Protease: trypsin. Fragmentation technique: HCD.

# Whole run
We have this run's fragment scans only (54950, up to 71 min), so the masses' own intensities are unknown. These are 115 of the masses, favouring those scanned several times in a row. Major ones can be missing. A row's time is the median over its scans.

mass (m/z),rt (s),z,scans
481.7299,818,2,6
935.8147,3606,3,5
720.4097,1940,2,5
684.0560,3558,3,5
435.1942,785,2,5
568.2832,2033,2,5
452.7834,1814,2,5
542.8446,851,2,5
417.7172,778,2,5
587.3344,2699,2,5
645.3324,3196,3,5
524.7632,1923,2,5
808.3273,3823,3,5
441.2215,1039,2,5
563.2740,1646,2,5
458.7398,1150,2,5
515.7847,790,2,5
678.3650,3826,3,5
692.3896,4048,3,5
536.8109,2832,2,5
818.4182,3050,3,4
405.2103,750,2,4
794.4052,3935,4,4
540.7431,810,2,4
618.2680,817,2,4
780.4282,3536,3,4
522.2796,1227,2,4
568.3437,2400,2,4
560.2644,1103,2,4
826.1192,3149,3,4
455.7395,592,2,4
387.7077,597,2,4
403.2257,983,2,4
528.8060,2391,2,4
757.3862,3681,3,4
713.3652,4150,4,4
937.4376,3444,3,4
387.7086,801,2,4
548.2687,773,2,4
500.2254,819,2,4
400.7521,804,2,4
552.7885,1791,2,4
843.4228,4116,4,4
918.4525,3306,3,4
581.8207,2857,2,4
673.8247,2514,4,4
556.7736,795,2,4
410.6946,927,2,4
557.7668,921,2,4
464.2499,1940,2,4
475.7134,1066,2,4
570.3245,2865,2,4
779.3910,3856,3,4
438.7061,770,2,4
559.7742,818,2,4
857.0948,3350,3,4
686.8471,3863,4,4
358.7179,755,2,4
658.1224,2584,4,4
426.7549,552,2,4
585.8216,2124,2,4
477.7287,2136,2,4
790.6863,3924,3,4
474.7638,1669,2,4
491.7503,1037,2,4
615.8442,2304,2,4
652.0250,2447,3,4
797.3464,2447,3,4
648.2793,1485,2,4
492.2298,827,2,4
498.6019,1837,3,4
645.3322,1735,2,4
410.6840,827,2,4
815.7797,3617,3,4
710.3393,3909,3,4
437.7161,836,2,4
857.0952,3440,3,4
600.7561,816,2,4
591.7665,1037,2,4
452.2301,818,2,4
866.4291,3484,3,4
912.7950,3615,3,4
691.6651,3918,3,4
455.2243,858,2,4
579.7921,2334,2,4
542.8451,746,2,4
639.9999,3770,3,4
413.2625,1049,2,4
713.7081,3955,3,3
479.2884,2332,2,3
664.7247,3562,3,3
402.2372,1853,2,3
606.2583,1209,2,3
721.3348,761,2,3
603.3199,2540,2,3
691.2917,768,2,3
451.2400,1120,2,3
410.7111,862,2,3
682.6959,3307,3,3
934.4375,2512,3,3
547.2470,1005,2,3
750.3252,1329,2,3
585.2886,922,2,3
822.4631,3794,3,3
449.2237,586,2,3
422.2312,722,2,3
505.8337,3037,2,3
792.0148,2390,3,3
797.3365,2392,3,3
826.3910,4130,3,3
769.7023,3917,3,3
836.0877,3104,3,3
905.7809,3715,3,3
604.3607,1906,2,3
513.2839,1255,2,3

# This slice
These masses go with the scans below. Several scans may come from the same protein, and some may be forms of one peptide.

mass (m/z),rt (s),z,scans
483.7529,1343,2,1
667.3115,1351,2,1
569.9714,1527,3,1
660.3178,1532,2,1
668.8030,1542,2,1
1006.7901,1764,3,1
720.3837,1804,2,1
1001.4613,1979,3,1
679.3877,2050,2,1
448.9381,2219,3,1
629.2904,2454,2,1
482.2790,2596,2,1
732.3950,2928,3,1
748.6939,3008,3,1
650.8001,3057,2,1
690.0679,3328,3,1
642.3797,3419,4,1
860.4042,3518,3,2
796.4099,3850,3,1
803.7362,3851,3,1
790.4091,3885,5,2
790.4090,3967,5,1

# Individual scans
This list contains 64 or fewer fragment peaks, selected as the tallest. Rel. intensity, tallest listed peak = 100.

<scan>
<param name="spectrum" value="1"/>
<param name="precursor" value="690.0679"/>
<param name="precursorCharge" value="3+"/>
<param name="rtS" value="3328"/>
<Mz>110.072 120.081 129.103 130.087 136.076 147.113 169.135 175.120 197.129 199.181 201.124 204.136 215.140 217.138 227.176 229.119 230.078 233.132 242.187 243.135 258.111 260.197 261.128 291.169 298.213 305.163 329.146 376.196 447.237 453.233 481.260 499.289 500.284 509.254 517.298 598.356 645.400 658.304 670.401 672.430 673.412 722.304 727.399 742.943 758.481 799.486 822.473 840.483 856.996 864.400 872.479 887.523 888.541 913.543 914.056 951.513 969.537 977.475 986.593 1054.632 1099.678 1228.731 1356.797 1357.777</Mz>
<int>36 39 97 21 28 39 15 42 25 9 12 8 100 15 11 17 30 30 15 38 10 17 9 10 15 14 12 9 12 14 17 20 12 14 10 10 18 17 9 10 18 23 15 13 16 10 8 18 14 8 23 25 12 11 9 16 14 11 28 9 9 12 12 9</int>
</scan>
Peptide call: EIIDLKQEIVELKQELK
Match confidence: 99%
Interpreted peaks: y1-18 129.103, y1-17 130.087, y1 147.113, a2 215.140, y2-18 242.187, b2 243.135, y2 260.197, b4-18 453.233, y4-18 499.289, y4-17 500.284, y4 517.298, y5 645.400, y12^2 742.943, y6 758.481, y13^2 799.486, b7-18 822.473, b7 840.483, y14^2 856.996, y7 887.523, y15^2 913.543, b8-18 951.513, b8 969.537, y8 986.593, y9 1099.678, y10 1228.731, y11 1356.797

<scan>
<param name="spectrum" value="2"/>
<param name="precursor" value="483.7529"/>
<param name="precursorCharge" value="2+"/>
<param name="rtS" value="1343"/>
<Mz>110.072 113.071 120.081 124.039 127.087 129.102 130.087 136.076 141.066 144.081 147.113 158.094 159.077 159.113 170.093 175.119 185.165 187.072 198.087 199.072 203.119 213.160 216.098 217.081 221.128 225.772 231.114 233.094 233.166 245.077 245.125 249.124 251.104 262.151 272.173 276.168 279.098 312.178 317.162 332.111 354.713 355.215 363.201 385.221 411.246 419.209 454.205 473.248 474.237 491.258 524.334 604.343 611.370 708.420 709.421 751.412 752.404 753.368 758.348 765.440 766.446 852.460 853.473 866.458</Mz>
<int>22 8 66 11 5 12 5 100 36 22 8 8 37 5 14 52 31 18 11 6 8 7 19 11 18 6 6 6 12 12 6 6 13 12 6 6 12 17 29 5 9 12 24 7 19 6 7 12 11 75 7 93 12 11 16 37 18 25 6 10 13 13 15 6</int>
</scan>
Peptide call: GGTFLQTSR
Match confidence: 99%
Interpreted peaks: Imm-F 120.081, y1-17 158.094, y1 175.119, b3-18 198.087, b3 216.098, y2-17 245.125, y2 262.151, y3 363.201, y4-18 473.248, y4 491.258, y5 604.343, y6 751.412, y7 852.460
Looks chimeric with: GEYDESGPSIVHR (3+, m/z 482.56): b2 187.072, y2 312.178, y3 411.246, y4 524.334, y6 708.420, y7 765.440

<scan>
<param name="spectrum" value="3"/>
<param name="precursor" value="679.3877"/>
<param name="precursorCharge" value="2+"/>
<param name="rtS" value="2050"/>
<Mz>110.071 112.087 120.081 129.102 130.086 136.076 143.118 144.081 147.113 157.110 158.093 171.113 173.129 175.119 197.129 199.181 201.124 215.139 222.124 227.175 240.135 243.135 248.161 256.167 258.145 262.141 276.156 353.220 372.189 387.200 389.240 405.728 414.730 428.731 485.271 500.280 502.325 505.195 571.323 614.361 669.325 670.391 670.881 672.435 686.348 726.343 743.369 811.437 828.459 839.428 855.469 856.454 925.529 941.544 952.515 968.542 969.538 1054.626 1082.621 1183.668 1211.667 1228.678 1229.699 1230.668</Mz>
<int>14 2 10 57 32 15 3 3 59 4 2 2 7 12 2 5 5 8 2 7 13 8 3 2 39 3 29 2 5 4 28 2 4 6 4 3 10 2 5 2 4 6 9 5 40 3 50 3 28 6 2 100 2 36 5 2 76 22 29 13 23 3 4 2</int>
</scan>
Peptide call: RTELADGIILEK
Match confidence: 99%
Interpreted peaks: Imm-R-17 112.087, y1-18 129.102, y1-17 130.086, int(GI-28) 143.118, y1 147.113, int(GI) 171.113, int(II-28) 199.181, int(EL-28) 215.139, int(II) 227.175, int(EL) 243.135, y2-18 258.145, y2 276.156, b7^2 372.189, b3 387.200, y3 389.240, b8^2 428.731, b9^2 485.271, b4 500.280, y4 502.325, b5 571.323, b6-17 669.325, parent-17^2 670.881, y6 672.435, b6 686.348, b7-17 726.343, b7 743.369, a8 828.459, b8-17 839.428, b8 856.454, a9 941.544, b9-17 952.515, b9 969.538, a10 1054.626, b10 1082.621, y11-18 1183.668, b11 1211.667

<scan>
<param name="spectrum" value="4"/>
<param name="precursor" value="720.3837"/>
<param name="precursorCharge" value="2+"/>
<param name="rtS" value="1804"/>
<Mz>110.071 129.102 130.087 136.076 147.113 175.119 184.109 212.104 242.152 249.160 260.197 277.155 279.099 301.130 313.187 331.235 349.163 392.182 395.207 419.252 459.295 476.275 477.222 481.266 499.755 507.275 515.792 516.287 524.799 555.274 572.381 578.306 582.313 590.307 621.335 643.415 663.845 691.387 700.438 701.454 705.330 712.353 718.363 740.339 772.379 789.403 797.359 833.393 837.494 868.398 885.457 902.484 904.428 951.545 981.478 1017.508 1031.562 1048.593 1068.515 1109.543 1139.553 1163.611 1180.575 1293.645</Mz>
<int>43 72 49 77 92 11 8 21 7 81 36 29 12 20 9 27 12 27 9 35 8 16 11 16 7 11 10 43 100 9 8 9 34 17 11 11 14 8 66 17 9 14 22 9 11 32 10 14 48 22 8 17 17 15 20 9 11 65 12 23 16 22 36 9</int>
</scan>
Peptide call: LYDPNHGALQALK
Match confidence: 99%
Interpreted peaks: Imm-H 110.071, y1-18 129.102, y1-17 130.087, Imm-Y 136.076, y1 147.113, int(PN-28) 184.109, int(PN) 212.104, int(LQ) 242.152, a2 249.160, y2 260.197, b2 277.155, int(YD) 279.099, int(ALQ) 313.187, y3 331.235, int(PNH) 349.163, b3 392.182, y8^2 419.252, y4 459.295, y9^2 476.275, int(PNHGA) 477.222, y10-17^2 516.287, y10^2 524.799, b10^2 555.274, y5 572.381, y11^2 582.313, int(PNHGAL) 590.307, y6 643.415, y12^2 663.845, y7 700.438, b6 740.339, b7 797.359, y8 837.494, b8 868.398, y9 951.545, b9 981.478, y10-17 1031.562, y10 1048.593, b10 1109.543, y11 1163.611, b11 1180.575

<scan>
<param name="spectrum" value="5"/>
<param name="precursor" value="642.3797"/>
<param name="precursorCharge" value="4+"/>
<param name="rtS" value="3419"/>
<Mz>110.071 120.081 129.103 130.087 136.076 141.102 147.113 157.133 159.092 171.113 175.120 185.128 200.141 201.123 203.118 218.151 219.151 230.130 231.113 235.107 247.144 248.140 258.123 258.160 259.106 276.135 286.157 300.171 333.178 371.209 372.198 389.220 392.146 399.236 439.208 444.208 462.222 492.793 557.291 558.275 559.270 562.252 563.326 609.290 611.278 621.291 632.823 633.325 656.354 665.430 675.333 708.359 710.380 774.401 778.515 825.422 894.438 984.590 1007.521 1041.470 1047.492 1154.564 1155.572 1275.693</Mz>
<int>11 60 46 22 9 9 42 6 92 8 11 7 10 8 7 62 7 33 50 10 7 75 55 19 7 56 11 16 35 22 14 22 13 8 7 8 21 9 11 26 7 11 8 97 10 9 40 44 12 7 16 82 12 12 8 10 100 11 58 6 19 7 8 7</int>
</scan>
Peptide call: no confident match
A peptide near this m/z would explain some peaks: QFIWVFEDAK (2+, m/z 641.83): y1 147.113, y2 218.151, b2 276.135, y3 333.178, b3 389.220, y4 462.222, y5 609.290, y6 708.359, y7 894.438, y8 1007.521

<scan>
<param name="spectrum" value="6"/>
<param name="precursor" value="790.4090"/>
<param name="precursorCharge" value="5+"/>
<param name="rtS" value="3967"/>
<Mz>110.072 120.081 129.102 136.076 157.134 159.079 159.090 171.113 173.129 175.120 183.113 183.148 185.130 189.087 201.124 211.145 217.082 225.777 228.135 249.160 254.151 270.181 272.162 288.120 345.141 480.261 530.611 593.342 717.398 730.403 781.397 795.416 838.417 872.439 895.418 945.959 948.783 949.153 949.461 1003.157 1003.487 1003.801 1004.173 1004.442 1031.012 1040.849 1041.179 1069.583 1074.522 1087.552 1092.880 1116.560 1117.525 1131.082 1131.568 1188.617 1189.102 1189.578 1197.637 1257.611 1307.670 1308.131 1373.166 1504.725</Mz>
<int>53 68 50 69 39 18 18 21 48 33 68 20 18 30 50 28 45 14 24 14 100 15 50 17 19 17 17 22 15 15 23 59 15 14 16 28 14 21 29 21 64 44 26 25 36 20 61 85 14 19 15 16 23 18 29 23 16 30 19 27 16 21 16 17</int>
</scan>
Peptide call: ISALSEAGVIYVM(+15.99)THVSIGLGEDGPTHQPIEHLASFR
Match confidence: 70%
Interpreted peaks: Imm-H 110.072, Imm-F 120.081, Imm-Y 136.076, int(AL-28) 157.134, int(IG) 171.113, a2 173.129, y1 175.120, b2-18 183.113, int(PI-28) 183.148, int(AL) 185.130, int(SE-28) 189.087, b2 201.124, int(PI) 211.145, int(SE) 217.082, int(AGV) 228.135, b3-18 254.151, int(GVI) 270.181, b3 272.162, int(SEA) 288.120, int(SEAG) 345.141, y4 480.261, y14^3 530.611, y5 593.342, y6 730.403, y14^2 795.416, y17^2 945.959, y27^3 1003.157, y27^3 iso1 1003.487, y19^2 1031.012, y28^3 1040.849, y28^3 iso1 1041.179, y9 1069.583, y20^2 1087.552, y30^3 1092.880, y31^3 1116.560, y21^2 1131.082, y10 1197.637, b26^2 1307.670, y25^2 1373.166

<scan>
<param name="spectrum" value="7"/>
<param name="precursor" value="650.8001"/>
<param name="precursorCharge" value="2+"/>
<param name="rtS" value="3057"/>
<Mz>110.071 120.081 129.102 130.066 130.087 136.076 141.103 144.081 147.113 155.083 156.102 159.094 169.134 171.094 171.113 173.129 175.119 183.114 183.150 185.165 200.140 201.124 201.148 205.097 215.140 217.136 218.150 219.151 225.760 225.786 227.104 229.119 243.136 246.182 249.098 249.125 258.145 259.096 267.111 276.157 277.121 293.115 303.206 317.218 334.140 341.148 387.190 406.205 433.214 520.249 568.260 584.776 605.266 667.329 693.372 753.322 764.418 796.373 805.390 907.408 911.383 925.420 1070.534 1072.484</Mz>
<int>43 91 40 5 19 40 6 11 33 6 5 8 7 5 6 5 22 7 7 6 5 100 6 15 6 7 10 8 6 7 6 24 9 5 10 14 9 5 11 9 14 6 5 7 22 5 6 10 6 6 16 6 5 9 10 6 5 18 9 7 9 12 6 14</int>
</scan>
Peptide call: DIFEEVYEEK
Match confidence: 99%
Interpreted peaks: Imm-F 120.081, y1-18 129.102, y1-17 130.087, Imm-Y 136.076, y1 147.113, a2 201.124, b2 229.119, int(FE-28) 249.125, y2-18 258.145, y2 276.157, int(FE) 277.121, int(YE) 293.115, y3-18 387.190, y4 568.260, y9-17^2 584.776, y5 667.329, y6 796.373, y7-18 907.408, y7 925.420, y8 1072.484

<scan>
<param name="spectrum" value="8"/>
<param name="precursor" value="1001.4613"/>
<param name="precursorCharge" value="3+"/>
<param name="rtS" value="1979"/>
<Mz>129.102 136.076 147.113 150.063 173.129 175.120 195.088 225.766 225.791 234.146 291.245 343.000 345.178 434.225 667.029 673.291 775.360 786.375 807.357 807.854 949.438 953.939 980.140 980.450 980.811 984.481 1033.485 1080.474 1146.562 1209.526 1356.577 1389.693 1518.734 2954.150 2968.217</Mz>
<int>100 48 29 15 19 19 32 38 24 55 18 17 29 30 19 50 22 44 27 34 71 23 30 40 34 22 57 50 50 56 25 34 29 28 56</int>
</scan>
Peptide call: TREGNDLYMEM(+15.99)KESGVINEENIAESK
Match confidence: 99%
Interpreted peaks: y1-18 129.102, Imm-Y 136.076, y1 147.113, y2 234.146, y3-18 345.178, y4 434.225, b6 673.291, b7 786.375, b13^2 807.357, b13^2 iso1 807.854, b8 949.438, parent-64^3 980.140, y9 1033.485, b9 1080.474, y10 1146.562, b10 1209.526, b11 1356.577, y13 1389.693, y14 1518.734

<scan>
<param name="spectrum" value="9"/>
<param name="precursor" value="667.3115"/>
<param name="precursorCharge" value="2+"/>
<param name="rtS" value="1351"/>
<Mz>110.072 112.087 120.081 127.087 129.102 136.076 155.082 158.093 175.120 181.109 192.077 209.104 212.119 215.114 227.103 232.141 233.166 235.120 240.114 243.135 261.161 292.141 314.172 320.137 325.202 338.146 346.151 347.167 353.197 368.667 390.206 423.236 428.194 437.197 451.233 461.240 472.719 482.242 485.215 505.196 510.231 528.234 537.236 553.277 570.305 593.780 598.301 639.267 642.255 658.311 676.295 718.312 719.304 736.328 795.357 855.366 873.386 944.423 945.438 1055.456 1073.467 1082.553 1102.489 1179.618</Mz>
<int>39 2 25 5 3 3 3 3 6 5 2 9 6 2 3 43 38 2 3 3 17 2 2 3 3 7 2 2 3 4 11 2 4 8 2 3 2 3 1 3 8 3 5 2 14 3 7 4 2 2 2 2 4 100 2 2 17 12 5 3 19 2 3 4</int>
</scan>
Peptide call: FIEAHPEYDGR
Match confidence: 99%
Interpreted peaks: Imm-H 110.072, Imm-R-17 112.087, Imm-F 120.081, Imm-Y 136.076, y1-17 158.093, y1 175.120, int(AH-28) 181.109, int(AH) 209.104, y2-17 215.114, int(PE) 227.103, y2 232.141, a2 233.166, int(HP) 235.120, int(IE) 243.135, b2 261.161, int(IEA) 314.172, int(EAH-18) 320.137, int(EAH) 338.146, y3 347.167, y6^2 368.667, b3 390.206, y7-18^2 428.194, y7^2 437.197, int(IEAH) 451.233, b4 461.240, y8^2 472.719, int(PEYD) 505.196, y4 510.231, y9-18^2 528.234, y9^2 537.236, a5 570.305, y10^2 593.780, b5 598.301, parent-18^2 658.311, y6-18 718.312, y6-17 719.304, y6 736.328, y7 873.386, y8 944.423, y9-18 1055.456, y9 1073.467, b9 1102.489

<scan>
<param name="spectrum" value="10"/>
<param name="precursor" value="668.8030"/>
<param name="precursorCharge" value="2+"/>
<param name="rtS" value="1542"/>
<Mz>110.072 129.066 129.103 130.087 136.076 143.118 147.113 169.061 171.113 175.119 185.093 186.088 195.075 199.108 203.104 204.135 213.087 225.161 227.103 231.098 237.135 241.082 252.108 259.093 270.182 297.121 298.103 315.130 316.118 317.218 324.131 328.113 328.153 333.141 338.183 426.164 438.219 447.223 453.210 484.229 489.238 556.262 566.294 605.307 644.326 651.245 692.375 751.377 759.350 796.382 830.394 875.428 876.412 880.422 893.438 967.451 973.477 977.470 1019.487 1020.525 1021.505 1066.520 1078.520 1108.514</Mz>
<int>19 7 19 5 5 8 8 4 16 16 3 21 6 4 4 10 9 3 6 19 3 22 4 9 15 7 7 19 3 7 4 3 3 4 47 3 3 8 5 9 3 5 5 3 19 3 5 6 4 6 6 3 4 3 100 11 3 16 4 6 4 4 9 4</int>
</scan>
Peptide call: EEGQPETLDYR
Match confidence: 99%
Interpreted peaks: Imm-Y 136.076, y1 175.119, int(GQ) 186.088, int(PE-28) 199.108, int(PE) 227.103, a2 231.098, b2-18 241.082, b2 259.093, int(EGQ-18) 297.121, b3-18 298.103, int(EGQ) 315.130, b3 316.118, int(PET) 328.153, y2 338.183, b4-18 426.164, y7-18^2 438.219, y7^2 447.223, y3 453.210, int(PETLD) 556.262, y4 566.294, y6 796.382, y7-18 875.428, y7-17 876.412, y7 893.438, y8 1021.505, y9 1078.520
Looks chimeric with: AVVVHADPDDLGK (2+, m/z 668.35): y1 147.113, b2 171.113, y2 204.135, b3 270.182, y3 317.218, y6 644.326, b7 692.375, y7 759.350, y8 830.394, y9 967.451, b10 1019.487, y10 1066.520

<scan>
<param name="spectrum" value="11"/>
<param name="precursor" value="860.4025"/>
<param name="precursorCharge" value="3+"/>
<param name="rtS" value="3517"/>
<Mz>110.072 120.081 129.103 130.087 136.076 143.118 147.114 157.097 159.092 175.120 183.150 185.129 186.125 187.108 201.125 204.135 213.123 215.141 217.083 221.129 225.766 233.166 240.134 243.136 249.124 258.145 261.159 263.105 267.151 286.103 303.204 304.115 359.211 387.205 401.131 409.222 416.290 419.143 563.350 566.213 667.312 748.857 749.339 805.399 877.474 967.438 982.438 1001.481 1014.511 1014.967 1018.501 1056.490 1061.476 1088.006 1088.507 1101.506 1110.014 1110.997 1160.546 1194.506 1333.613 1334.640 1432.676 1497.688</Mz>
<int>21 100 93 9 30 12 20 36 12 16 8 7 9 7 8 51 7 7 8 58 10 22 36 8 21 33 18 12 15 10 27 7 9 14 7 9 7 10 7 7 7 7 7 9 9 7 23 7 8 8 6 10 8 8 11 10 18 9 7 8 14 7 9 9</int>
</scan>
Peptide call: GVTFFDTSDIYGM(+15.99)DHANEFLVGK
Match confidence: 90%
Interpreted peaks: Imm-H 110.072, Imm-F 120.081, a2 129.103, y1-17 130.087, Imm-Y 136.076, y1 147.114, b2 157.097, y2-18 186.125, y2-17 187.108, int(VT) 201.125, y2 204.135, int(DT) 217.083, int(TF-28) 221.129, int(FL-28) 233.166, b3-18 240.134, int(TF) 249.124, b3 258.145, int(FL) 261.159, int(FD) 263.105, int(DTS-18) 286.103, y3 303.204, int(DTS) 304.115, b4-18 387.205, y4 416.290, int(DTSD) 419.143, y5 563.350, b6 667.312, y13^2 748.857, y14^2 805.399, y8 877.474, y19^2 1088.006, y19^2 iso1 1088.507, y12 1333.613

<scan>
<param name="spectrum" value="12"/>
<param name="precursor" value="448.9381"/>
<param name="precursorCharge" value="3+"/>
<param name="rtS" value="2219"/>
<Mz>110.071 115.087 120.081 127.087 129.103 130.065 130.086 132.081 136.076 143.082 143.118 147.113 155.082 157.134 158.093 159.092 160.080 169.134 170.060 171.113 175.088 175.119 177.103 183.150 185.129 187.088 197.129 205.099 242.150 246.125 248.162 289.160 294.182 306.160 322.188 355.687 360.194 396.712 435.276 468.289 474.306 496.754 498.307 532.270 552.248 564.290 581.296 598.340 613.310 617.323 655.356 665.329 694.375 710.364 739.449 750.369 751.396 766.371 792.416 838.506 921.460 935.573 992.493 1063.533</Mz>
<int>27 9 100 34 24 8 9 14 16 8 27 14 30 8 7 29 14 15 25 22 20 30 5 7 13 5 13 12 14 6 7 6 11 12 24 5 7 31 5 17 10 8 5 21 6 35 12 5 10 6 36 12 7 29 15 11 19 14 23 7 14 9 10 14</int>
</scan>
Peptide call: GPLAAPVLQHLTK
Match confidence: 95%
Interpreted peaks: Imm-H 110.071, a2 127.087, y1-18 129.103, y1-17 130.086, y1 147.113, b2 155.082, y2 248.162, y8^2 468.289, y4 498.307, y6 739.449, y7 838.506, y8 935.573

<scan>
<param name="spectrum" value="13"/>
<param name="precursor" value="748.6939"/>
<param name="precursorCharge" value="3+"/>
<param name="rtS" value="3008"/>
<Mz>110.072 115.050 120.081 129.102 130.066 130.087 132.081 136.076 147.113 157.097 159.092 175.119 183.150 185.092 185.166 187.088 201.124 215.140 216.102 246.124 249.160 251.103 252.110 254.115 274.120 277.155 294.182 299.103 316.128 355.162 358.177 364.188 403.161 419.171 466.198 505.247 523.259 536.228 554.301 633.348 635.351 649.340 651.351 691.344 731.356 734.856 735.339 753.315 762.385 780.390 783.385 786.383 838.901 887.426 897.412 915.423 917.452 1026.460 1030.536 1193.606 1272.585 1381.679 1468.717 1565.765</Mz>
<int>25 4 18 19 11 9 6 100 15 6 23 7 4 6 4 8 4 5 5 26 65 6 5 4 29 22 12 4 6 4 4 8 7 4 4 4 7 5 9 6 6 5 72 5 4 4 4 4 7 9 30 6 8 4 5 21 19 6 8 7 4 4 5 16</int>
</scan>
Peptide call: LYSWEPSSTYIHEPPYFK
Match confidence: 99%
Interpreted peaks: Imm-H 110.072, Imm-F 120.081, y1-18 129.102, y1-17 130.087, Imm-Y 136.076, y1 147.113, int(PS-28) 157.097, Imm-W 159.092, int(PS) 185.092, int(SW-28) 246.124, a2 249.160, int(YS) 251.103, int(SW) 274.120, b2 277.155, y2 294.182, int(WE) 316.128, int(PPY) 358.177, b3 364.188, int(SWE) 403.161, int(PPYF) 505.247, y4 554.301, y5 651.351, y11^2 691.344, y12^2 734.856, y6-18 762.385, y6 780.390, y13^2 783.385, y14-18^2 838.901, y7 917.452, y8 1030.536, y9 1193.606, y11 1381.679, y12 1468.717, y13 1565.765

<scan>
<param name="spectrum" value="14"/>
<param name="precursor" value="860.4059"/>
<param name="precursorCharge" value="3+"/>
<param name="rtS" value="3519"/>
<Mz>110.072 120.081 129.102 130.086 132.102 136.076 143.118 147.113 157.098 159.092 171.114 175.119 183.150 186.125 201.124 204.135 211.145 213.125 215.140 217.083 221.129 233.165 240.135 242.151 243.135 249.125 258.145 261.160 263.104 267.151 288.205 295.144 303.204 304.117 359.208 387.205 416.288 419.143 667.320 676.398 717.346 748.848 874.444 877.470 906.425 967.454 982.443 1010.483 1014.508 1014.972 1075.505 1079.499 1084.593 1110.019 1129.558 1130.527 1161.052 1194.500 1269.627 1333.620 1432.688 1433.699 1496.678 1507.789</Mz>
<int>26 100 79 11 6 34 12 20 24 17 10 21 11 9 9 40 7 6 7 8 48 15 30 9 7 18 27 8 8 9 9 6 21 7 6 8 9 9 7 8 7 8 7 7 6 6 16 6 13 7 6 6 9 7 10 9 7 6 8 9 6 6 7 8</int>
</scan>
The same precursor as scan 11 and at about the same time. Recurring here: that scan's b6, y1, y2, y3, y4, y8, y12 and y13^2.
Peptide call: GVTFFDTSDIYGM(+15.99)DHANEFLVGK
Match confidence: 90%
Interpreted peaks: Imm-H 110.072, Imm-F 120.081, a2 129.102, y1-17 130.086, Imm-Y 136.076, y1 147.113, b2 157.098, y2-18 186.125, int(VT) 201.124, y2 204.135, int(DT) 217.083, int(TF-28) 221.129, int(FL-28) 233.165, b3-18 240.135, int(TF) 249.125, b3 258.145, int(FL) 261.160, int(FD) 263.104, int(FF-28) 267.151, int(FF) 295.144, y3 303.204, int(DTS) 304.117, b4-18 387.205, y4 416.288, int(DTSD) 419.143, b6 667.320, y13^2 748.848, y8 877.470, y16^2 906.425, y10 1129.558, y12-64 1269.627, y12 1333.620, y13-64 1432.688, y13-64 iso1 1433.699, y13 1496.678

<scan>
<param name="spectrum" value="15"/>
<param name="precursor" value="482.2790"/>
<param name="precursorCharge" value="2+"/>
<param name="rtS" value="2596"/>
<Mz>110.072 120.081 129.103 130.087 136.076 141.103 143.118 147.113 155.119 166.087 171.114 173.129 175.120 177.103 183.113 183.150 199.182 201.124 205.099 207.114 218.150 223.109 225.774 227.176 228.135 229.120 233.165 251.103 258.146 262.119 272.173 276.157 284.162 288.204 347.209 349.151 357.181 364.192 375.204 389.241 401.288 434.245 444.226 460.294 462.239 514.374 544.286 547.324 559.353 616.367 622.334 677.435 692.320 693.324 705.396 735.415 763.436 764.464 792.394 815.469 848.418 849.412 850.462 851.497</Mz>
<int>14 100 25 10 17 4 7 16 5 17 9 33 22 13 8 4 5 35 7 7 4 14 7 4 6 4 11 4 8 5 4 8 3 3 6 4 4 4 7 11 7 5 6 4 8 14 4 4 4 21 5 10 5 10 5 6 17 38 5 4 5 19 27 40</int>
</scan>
Peptide call: ISFGGLIEK
Match confidence: 99%
Interpreted peaks: Imm-F 120.081, y1-18 129.103, y1-17 130.087, int(GL-28) 143.118, y1 147.113, int(GL) 171.114, a2 173.129, int(FG-28) 177.103, b2-18 183.113, int(LI-28) 199.182, b2 201.124, int(FG) 205.099, int(LI) 227.176, int(GGL) 228.135, y2-18 258.146, int(FGG) 262.119, y2 276.157, int(SFGG) 349.151, int(FGGL) 375.204, y3 389.241, b5-18 444.226, b5 462.239, y5 559.353, y6 616.367, y7 763.436, y8 850.462

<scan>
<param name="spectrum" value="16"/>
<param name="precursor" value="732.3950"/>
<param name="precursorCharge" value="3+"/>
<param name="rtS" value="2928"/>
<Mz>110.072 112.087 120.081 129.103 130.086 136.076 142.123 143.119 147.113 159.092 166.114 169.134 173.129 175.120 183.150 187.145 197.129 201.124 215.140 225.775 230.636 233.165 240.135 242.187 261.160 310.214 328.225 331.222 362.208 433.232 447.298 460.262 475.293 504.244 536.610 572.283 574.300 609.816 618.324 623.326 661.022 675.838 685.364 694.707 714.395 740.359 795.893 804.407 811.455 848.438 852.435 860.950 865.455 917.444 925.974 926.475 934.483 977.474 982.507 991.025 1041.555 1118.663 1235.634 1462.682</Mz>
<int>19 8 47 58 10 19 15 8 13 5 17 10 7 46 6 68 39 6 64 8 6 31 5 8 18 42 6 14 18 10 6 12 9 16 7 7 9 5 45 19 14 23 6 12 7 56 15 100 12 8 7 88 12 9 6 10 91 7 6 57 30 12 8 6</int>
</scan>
Peptide call: ITLFLKEDQLEYLEERR
Match confidence: 99%
Interpreted peaks: Imm-R-17 112.087, Imm-F 120.081, Imm-Y 136.076, y2^2 166.114, y1 175.120, a2 187.145, b2-18 197.129, b2 215.140, y3^2 230.636, int(LF-28) 233.165, int(LK) 242.187, int(LF) 261.160, b3-18 310.214, b3 328.225, y2 331.222, int(TLF) 362.208, y6^2 433.232, a4 447.298, y3 460.262, b4 475.293, y4-17 572.283, y9-17^2 609.816, y9^2 618.324, y14^3 623.326, y15^3 661.022, y10^2 675.838, y5-17 685.364, y16^3 694.707, y11^2 740.359, y12-17^2 795.893, y12^2 804.407, y13-17^2 852.435, y13^2 860.950, y6 865.455, y14-17^2 925.974, y14-17^2 iso1 926.475, y14^2 934.483, y7-17 977.474, y15-17^2 982.507, y15^2 991.025, y16^2 1041.555, y9 1235.634, y11-17 1462.682

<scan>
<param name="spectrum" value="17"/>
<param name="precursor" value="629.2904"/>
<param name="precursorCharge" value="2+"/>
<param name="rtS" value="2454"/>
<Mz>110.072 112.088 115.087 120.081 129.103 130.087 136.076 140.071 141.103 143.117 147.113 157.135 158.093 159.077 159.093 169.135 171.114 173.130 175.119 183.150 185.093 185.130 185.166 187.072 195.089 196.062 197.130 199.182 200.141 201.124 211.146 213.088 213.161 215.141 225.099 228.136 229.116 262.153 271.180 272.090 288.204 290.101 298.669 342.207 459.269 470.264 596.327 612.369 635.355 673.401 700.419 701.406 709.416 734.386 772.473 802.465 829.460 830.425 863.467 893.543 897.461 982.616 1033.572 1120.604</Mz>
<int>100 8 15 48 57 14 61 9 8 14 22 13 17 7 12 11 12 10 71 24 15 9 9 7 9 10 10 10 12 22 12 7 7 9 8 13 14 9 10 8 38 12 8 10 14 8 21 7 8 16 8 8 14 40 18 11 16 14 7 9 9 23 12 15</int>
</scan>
Peptide call: SSDAYPFDISR
Match confidence: 98%
Interpreted peaks: Imm-R-17 112.088, Imm-F 120.081, Imm-Y 136.076, y1-17 158.093, y1 175.119, y2 262.153, b3-18 272.090, b3 290.101, y6 734.386, y7 897.461

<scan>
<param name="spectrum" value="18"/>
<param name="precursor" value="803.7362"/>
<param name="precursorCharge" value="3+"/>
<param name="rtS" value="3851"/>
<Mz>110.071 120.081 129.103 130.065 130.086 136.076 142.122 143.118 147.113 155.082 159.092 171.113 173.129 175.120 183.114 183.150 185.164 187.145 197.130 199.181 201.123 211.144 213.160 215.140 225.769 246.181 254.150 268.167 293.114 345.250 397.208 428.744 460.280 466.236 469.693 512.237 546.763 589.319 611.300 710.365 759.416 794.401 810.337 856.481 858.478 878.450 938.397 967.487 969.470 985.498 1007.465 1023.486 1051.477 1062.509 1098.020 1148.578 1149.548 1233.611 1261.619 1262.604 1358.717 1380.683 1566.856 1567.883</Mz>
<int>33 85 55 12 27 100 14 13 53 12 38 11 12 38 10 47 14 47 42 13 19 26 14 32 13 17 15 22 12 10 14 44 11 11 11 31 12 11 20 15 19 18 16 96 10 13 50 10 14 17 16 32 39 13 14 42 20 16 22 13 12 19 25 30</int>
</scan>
Peptide call: ITAWNSDQLPIYEPGLEDVVK + a sodium ion in place of a proton (+21.982 Da) (site open)
Match confidence: 90%
Interpreted peaks: y1-18 129.103, y1-17 130.086, Imm-Y 136.076, int(GL-28) 143.118, y1 147.113, int(PG) 155.082, Imm-W 159.092, int(GL) 171.113, y3^2 173.129, int(LP-28) 183.150, a2 187.145, b2-18 197.130, int(LP) 211.144, b2 215.140, y2 246.181, b3-18 268.167, int(YE) 293.114, y3 345.250, int(EPGL) 397.208, y8^2 428.744, y4 460.280, int(PGLED) 512.237, y5 589.319, int(PGLEDV) 611.300, y7 759.416, b7 810.337, y8 856.481, b8 938.397, y17^2 969.470, a9 1023.486, b9 1051.477, y18^2 1062.509, y19^2 1098.020, y10 1148.578, b11 1261.619, y12 1358.717

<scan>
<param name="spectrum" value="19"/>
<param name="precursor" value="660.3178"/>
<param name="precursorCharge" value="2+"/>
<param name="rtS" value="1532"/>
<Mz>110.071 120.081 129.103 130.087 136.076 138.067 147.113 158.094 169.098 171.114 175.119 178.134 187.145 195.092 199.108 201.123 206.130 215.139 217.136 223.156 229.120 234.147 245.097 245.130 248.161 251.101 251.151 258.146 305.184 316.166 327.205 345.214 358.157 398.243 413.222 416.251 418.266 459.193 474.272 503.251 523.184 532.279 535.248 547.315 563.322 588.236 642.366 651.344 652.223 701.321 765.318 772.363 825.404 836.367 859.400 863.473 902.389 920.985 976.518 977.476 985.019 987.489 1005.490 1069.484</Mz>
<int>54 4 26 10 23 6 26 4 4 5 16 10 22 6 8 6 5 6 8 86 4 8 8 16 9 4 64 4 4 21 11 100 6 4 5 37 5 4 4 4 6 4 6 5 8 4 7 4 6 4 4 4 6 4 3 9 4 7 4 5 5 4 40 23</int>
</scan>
Peptide call: HLPM(+15.99)YDELASK
Match confidence: 99%
Interpreted peaks: Imm-H 110.071, y1-18 129.103, y1-17 130.087, Imm-Y 136.076, y1 147.113, a2 223.156, y2 234.147, b2 251.151, y3 305.184, y4 418.266, y9-64^2 503.251, int(PM(+15.99)YD) 523.184, y9^2 535.248, y5 547.315, int(PM(+15.99)YDEL) 765.318, y7 825.404, b7 902.389, y9-64 1005.490, y9 1069.484

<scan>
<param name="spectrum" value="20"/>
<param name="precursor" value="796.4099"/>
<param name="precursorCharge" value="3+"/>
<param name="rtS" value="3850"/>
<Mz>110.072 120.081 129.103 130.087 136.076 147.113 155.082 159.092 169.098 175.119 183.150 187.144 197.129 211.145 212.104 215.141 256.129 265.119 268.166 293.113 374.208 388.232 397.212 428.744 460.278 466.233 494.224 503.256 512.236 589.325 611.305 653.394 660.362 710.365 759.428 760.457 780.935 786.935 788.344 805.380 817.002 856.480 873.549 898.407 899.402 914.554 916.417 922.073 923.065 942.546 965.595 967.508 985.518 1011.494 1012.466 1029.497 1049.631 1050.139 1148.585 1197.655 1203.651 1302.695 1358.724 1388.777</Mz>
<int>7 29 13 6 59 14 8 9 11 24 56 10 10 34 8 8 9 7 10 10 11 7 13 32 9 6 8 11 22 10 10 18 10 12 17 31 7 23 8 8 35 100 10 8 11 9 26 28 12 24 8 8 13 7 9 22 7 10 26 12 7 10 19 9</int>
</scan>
Compared with scan 18, this peptide measures about 21.98 Da lighter. Shared peaks include that scan's y1, y4, y5, y7, y8, y8^2, y10 and y12. Moved by the same mass: scan 18's b8 to 916.417, b9 to 1029.497.
Peptide call: ITAWNSDQLPIYEPGLEDVVK
Match confidence: 99%
Interpreted peaks: y1-18 129.103, y1-17 130.087, Imm-Y 136.076, y1 147.113, int(PG) 155.082, Imm-W 159.092, int(LP-28) 183.150, a2 187.144, b2-18 197.129, int(LP) 211.145, b2 215.141, int(YE-28) 265.119, b3-18 268.166, int(YE) 293.113, int(PIY) 374.208, int(EPGL) 397.212, y8^2 428.744, y4 460.278, int(PGLED) 512.236, y5 589.325, int(PGLEDV) 611.305, y7 759.428, y8 856.480, b8-18 898.407, b8 916.417, y9-18 967.508, y9 985.518, b9-18 1011.494, b9 1029.497, y10 1148.585, y12 1358.724

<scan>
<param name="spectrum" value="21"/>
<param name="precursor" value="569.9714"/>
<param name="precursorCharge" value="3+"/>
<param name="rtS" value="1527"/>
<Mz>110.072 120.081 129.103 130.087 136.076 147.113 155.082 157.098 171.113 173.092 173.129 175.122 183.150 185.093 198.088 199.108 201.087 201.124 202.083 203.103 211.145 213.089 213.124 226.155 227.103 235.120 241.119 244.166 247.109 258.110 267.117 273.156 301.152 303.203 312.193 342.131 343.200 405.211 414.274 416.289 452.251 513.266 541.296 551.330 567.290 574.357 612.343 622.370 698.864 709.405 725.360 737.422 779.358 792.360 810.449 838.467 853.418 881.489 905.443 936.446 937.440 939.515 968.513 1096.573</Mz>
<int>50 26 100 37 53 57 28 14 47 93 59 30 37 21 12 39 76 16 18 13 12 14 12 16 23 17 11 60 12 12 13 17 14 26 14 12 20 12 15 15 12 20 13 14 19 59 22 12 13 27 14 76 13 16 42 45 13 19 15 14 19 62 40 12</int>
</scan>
Peptide call: TPISGGVQSATSAHGLPK
Match confidence: 99%
Interpreted peaks: Imm-H 110.072, y1-18 129.103, y1-17 130.087, y1 147.113, a2 171.113, b2 199.108, int(SGG) 202.083, y2-18 226.155, y2 244.166, int(SGGV) 301.152, b3 312.193, y4 414.274, b6 513.266, y5 551.330, b7 612.343, y6 622.370, y15^2 698.864, y7 709.405, y8 810.449, y9 881.489, y10 968.513, y11 1096.573

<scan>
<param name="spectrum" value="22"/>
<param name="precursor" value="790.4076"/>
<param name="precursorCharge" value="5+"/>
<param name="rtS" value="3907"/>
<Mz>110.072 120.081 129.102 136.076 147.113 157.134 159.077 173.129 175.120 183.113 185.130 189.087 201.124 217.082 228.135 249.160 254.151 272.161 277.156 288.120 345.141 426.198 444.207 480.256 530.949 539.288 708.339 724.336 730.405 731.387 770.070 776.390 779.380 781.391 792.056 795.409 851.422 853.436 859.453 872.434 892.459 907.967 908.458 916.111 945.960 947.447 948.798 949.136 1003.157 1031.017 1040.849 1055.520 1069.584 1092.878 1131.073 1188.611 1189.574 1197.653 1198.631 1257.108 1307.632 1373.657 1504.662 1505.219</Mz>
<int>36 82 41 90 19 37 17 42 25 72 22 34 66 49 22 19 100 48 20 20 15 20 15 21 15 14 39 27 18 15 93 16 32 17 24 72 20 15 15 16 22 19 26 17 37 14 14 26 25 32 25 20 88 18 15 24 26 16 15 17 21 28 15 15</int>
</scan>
Peptide call: ISALSEAGVIYVM(+15.99)THVSIGLGEDGPTHQPIEHLASFR
Match confidence: 70%
Interpreted peaks: Imm-H 110.072, Imm-F 120.081, Imm-Y 136.076, int(AL-28) 157.134, int(SA) 159.077, a2 173.129, y1 175.120, b2-18 183.113, int(AL) 185.130, int(SE-28) 189.087, b2 201.124, int(SE) 217.082, int(AGV) 228.135, int(IY-28) 249.160, b3-18 254.151, b3 272.161, int(IY) 277.156, int(SEA) 288.120, int(SEAG) 345.141, y4 480.256, y6 730.405, y14^2 795.409, y7 859.453, y16-18^2 908.458, y17^2 945.960, y26^3 948.798, y26^3 iso1 949.136, y27^3 1003.157, y19^2 1031.017, y28^3 1040.849, y9 1069.584, y30^3 1092.878, y21^2 1131.073, y33^3 1188.611, y10 1197.653, b26^2 1307.632

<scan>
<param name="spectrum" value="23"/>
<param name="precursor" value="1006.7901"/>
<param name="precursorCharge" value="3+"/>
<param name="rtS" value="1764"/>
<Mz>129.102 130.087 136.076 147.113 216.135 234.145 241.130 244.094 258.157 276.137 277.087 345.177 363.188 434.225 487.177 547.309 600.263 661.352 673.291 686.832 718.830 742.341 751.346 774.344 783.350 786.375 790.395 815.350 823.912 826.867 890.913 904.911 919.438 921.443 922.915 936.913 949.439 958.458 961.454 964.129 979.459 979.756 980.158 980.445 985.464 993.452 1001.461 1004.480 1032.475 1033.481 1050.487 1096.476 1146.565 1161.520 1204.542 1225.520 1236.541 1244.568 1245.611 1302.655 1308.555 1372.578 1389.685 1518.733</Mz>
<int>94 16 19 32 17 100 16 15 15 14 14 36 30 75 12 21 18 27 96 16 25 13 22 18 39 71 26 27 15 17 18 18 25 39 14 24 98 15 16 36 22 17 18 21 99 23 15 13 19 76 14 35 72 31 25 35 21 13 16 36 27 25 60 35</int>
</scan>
Compared with scan 8, the neutral mass is about 15.99 Da heavier. Recurring here: that scan's b8, y1, y2, y4, y9, y10, y13 and y14. Moved by the same mass, divided by the ion's charge: that scan's b9 to 1096.476, b10 to 1225.520, b13^2 to 815.350.
Peptide call: TREGNDLYM(+15.99)EM(+15.99)KESGVINEENIAESK
Match confidence: 99%
Interpreted peaks: y1-18 129.102, y1-17 130.087, Imm-Y 136.076, y1 147.113, y2-18 216.135, y2 234.145, b2-17 241.130, int(NE) 244.094, b2 258.157, int(M(+15.99)K) 276.137, int(M(+15.99)E) 277.087, y3-18 345.177, y3 363.188, y4 434.225, int(NEEN) 487.177, y5 547.309, y6 661.352, b6 673.291, y13-17^2 686.832, b7 786.375, y7 790.395, b13^2 815.350, y15^2 823.912, y8 919.438, a8 921.443, b16^2 936.913, b8 949.439, parent-64^3 985.464, b17^2 993.452, b9-64 1032.475, y9 1033.481, b9 1096.476, y10 1146.565, b10-64 1161.520, b10 1225.520, b21^2 1236.541, y12 1302.655, b11-64 1308.555, y13 1389.685, y14 1518.733

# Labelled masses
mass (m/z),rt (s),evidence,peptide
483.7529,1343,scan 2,GGTFLQTSR
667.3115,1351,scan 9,FIEAHPEYDGR
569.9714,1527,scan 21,TPISGGVQSATSAHGLPK
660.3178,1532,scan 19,HLPM(+15.99)YDELASK
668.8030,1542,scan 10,EEGQPETLDYR
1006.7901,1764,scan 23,TREGNDLYM(+15.99)EM(+15.99)KESGVINEENIAESK
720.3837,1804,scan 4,LYDPNHGALQALK
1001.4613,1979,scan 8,TREGNDLYMEM(+15.99)KESGVINEENIAESK
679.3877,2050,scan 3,RTELADGIILEK
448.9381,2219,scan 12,GPLAAPVLQHLTK
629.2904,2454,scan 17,SSDAYPFDISR
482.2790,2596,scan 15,ISFGGLIEK
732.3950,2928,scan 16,ITLFLKEDQLEYLEERR
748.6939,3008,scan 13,LYSWEPSSTYIHEPPYFK
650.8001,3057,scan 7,DIFEEVYEEK
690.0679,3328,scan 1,EIIDLKQEIVELKQELK
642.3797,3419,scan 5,no label
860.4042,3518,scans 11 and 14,GVTFFDTSDIYGM(+15.99)DHANEFLVGK
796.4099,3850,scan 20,ITAWNSDQLPIYEPGLEDVVK
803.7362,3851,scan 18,"ITAWNSDQLPIYEPGLEDVVK and a sodium ion in place of a proton (+21.982 Da), position not fixed by the fragments"
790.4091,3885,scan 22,ISALSEAGVIYVM(+15.99)THVSIGLGEDGPTHQPIEHLASFR (uncertain)
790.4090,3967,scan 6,ISALSEAGVIYVM(+15.99)THVSIGLGEDGPTHQPIEHLASFR (uncertain)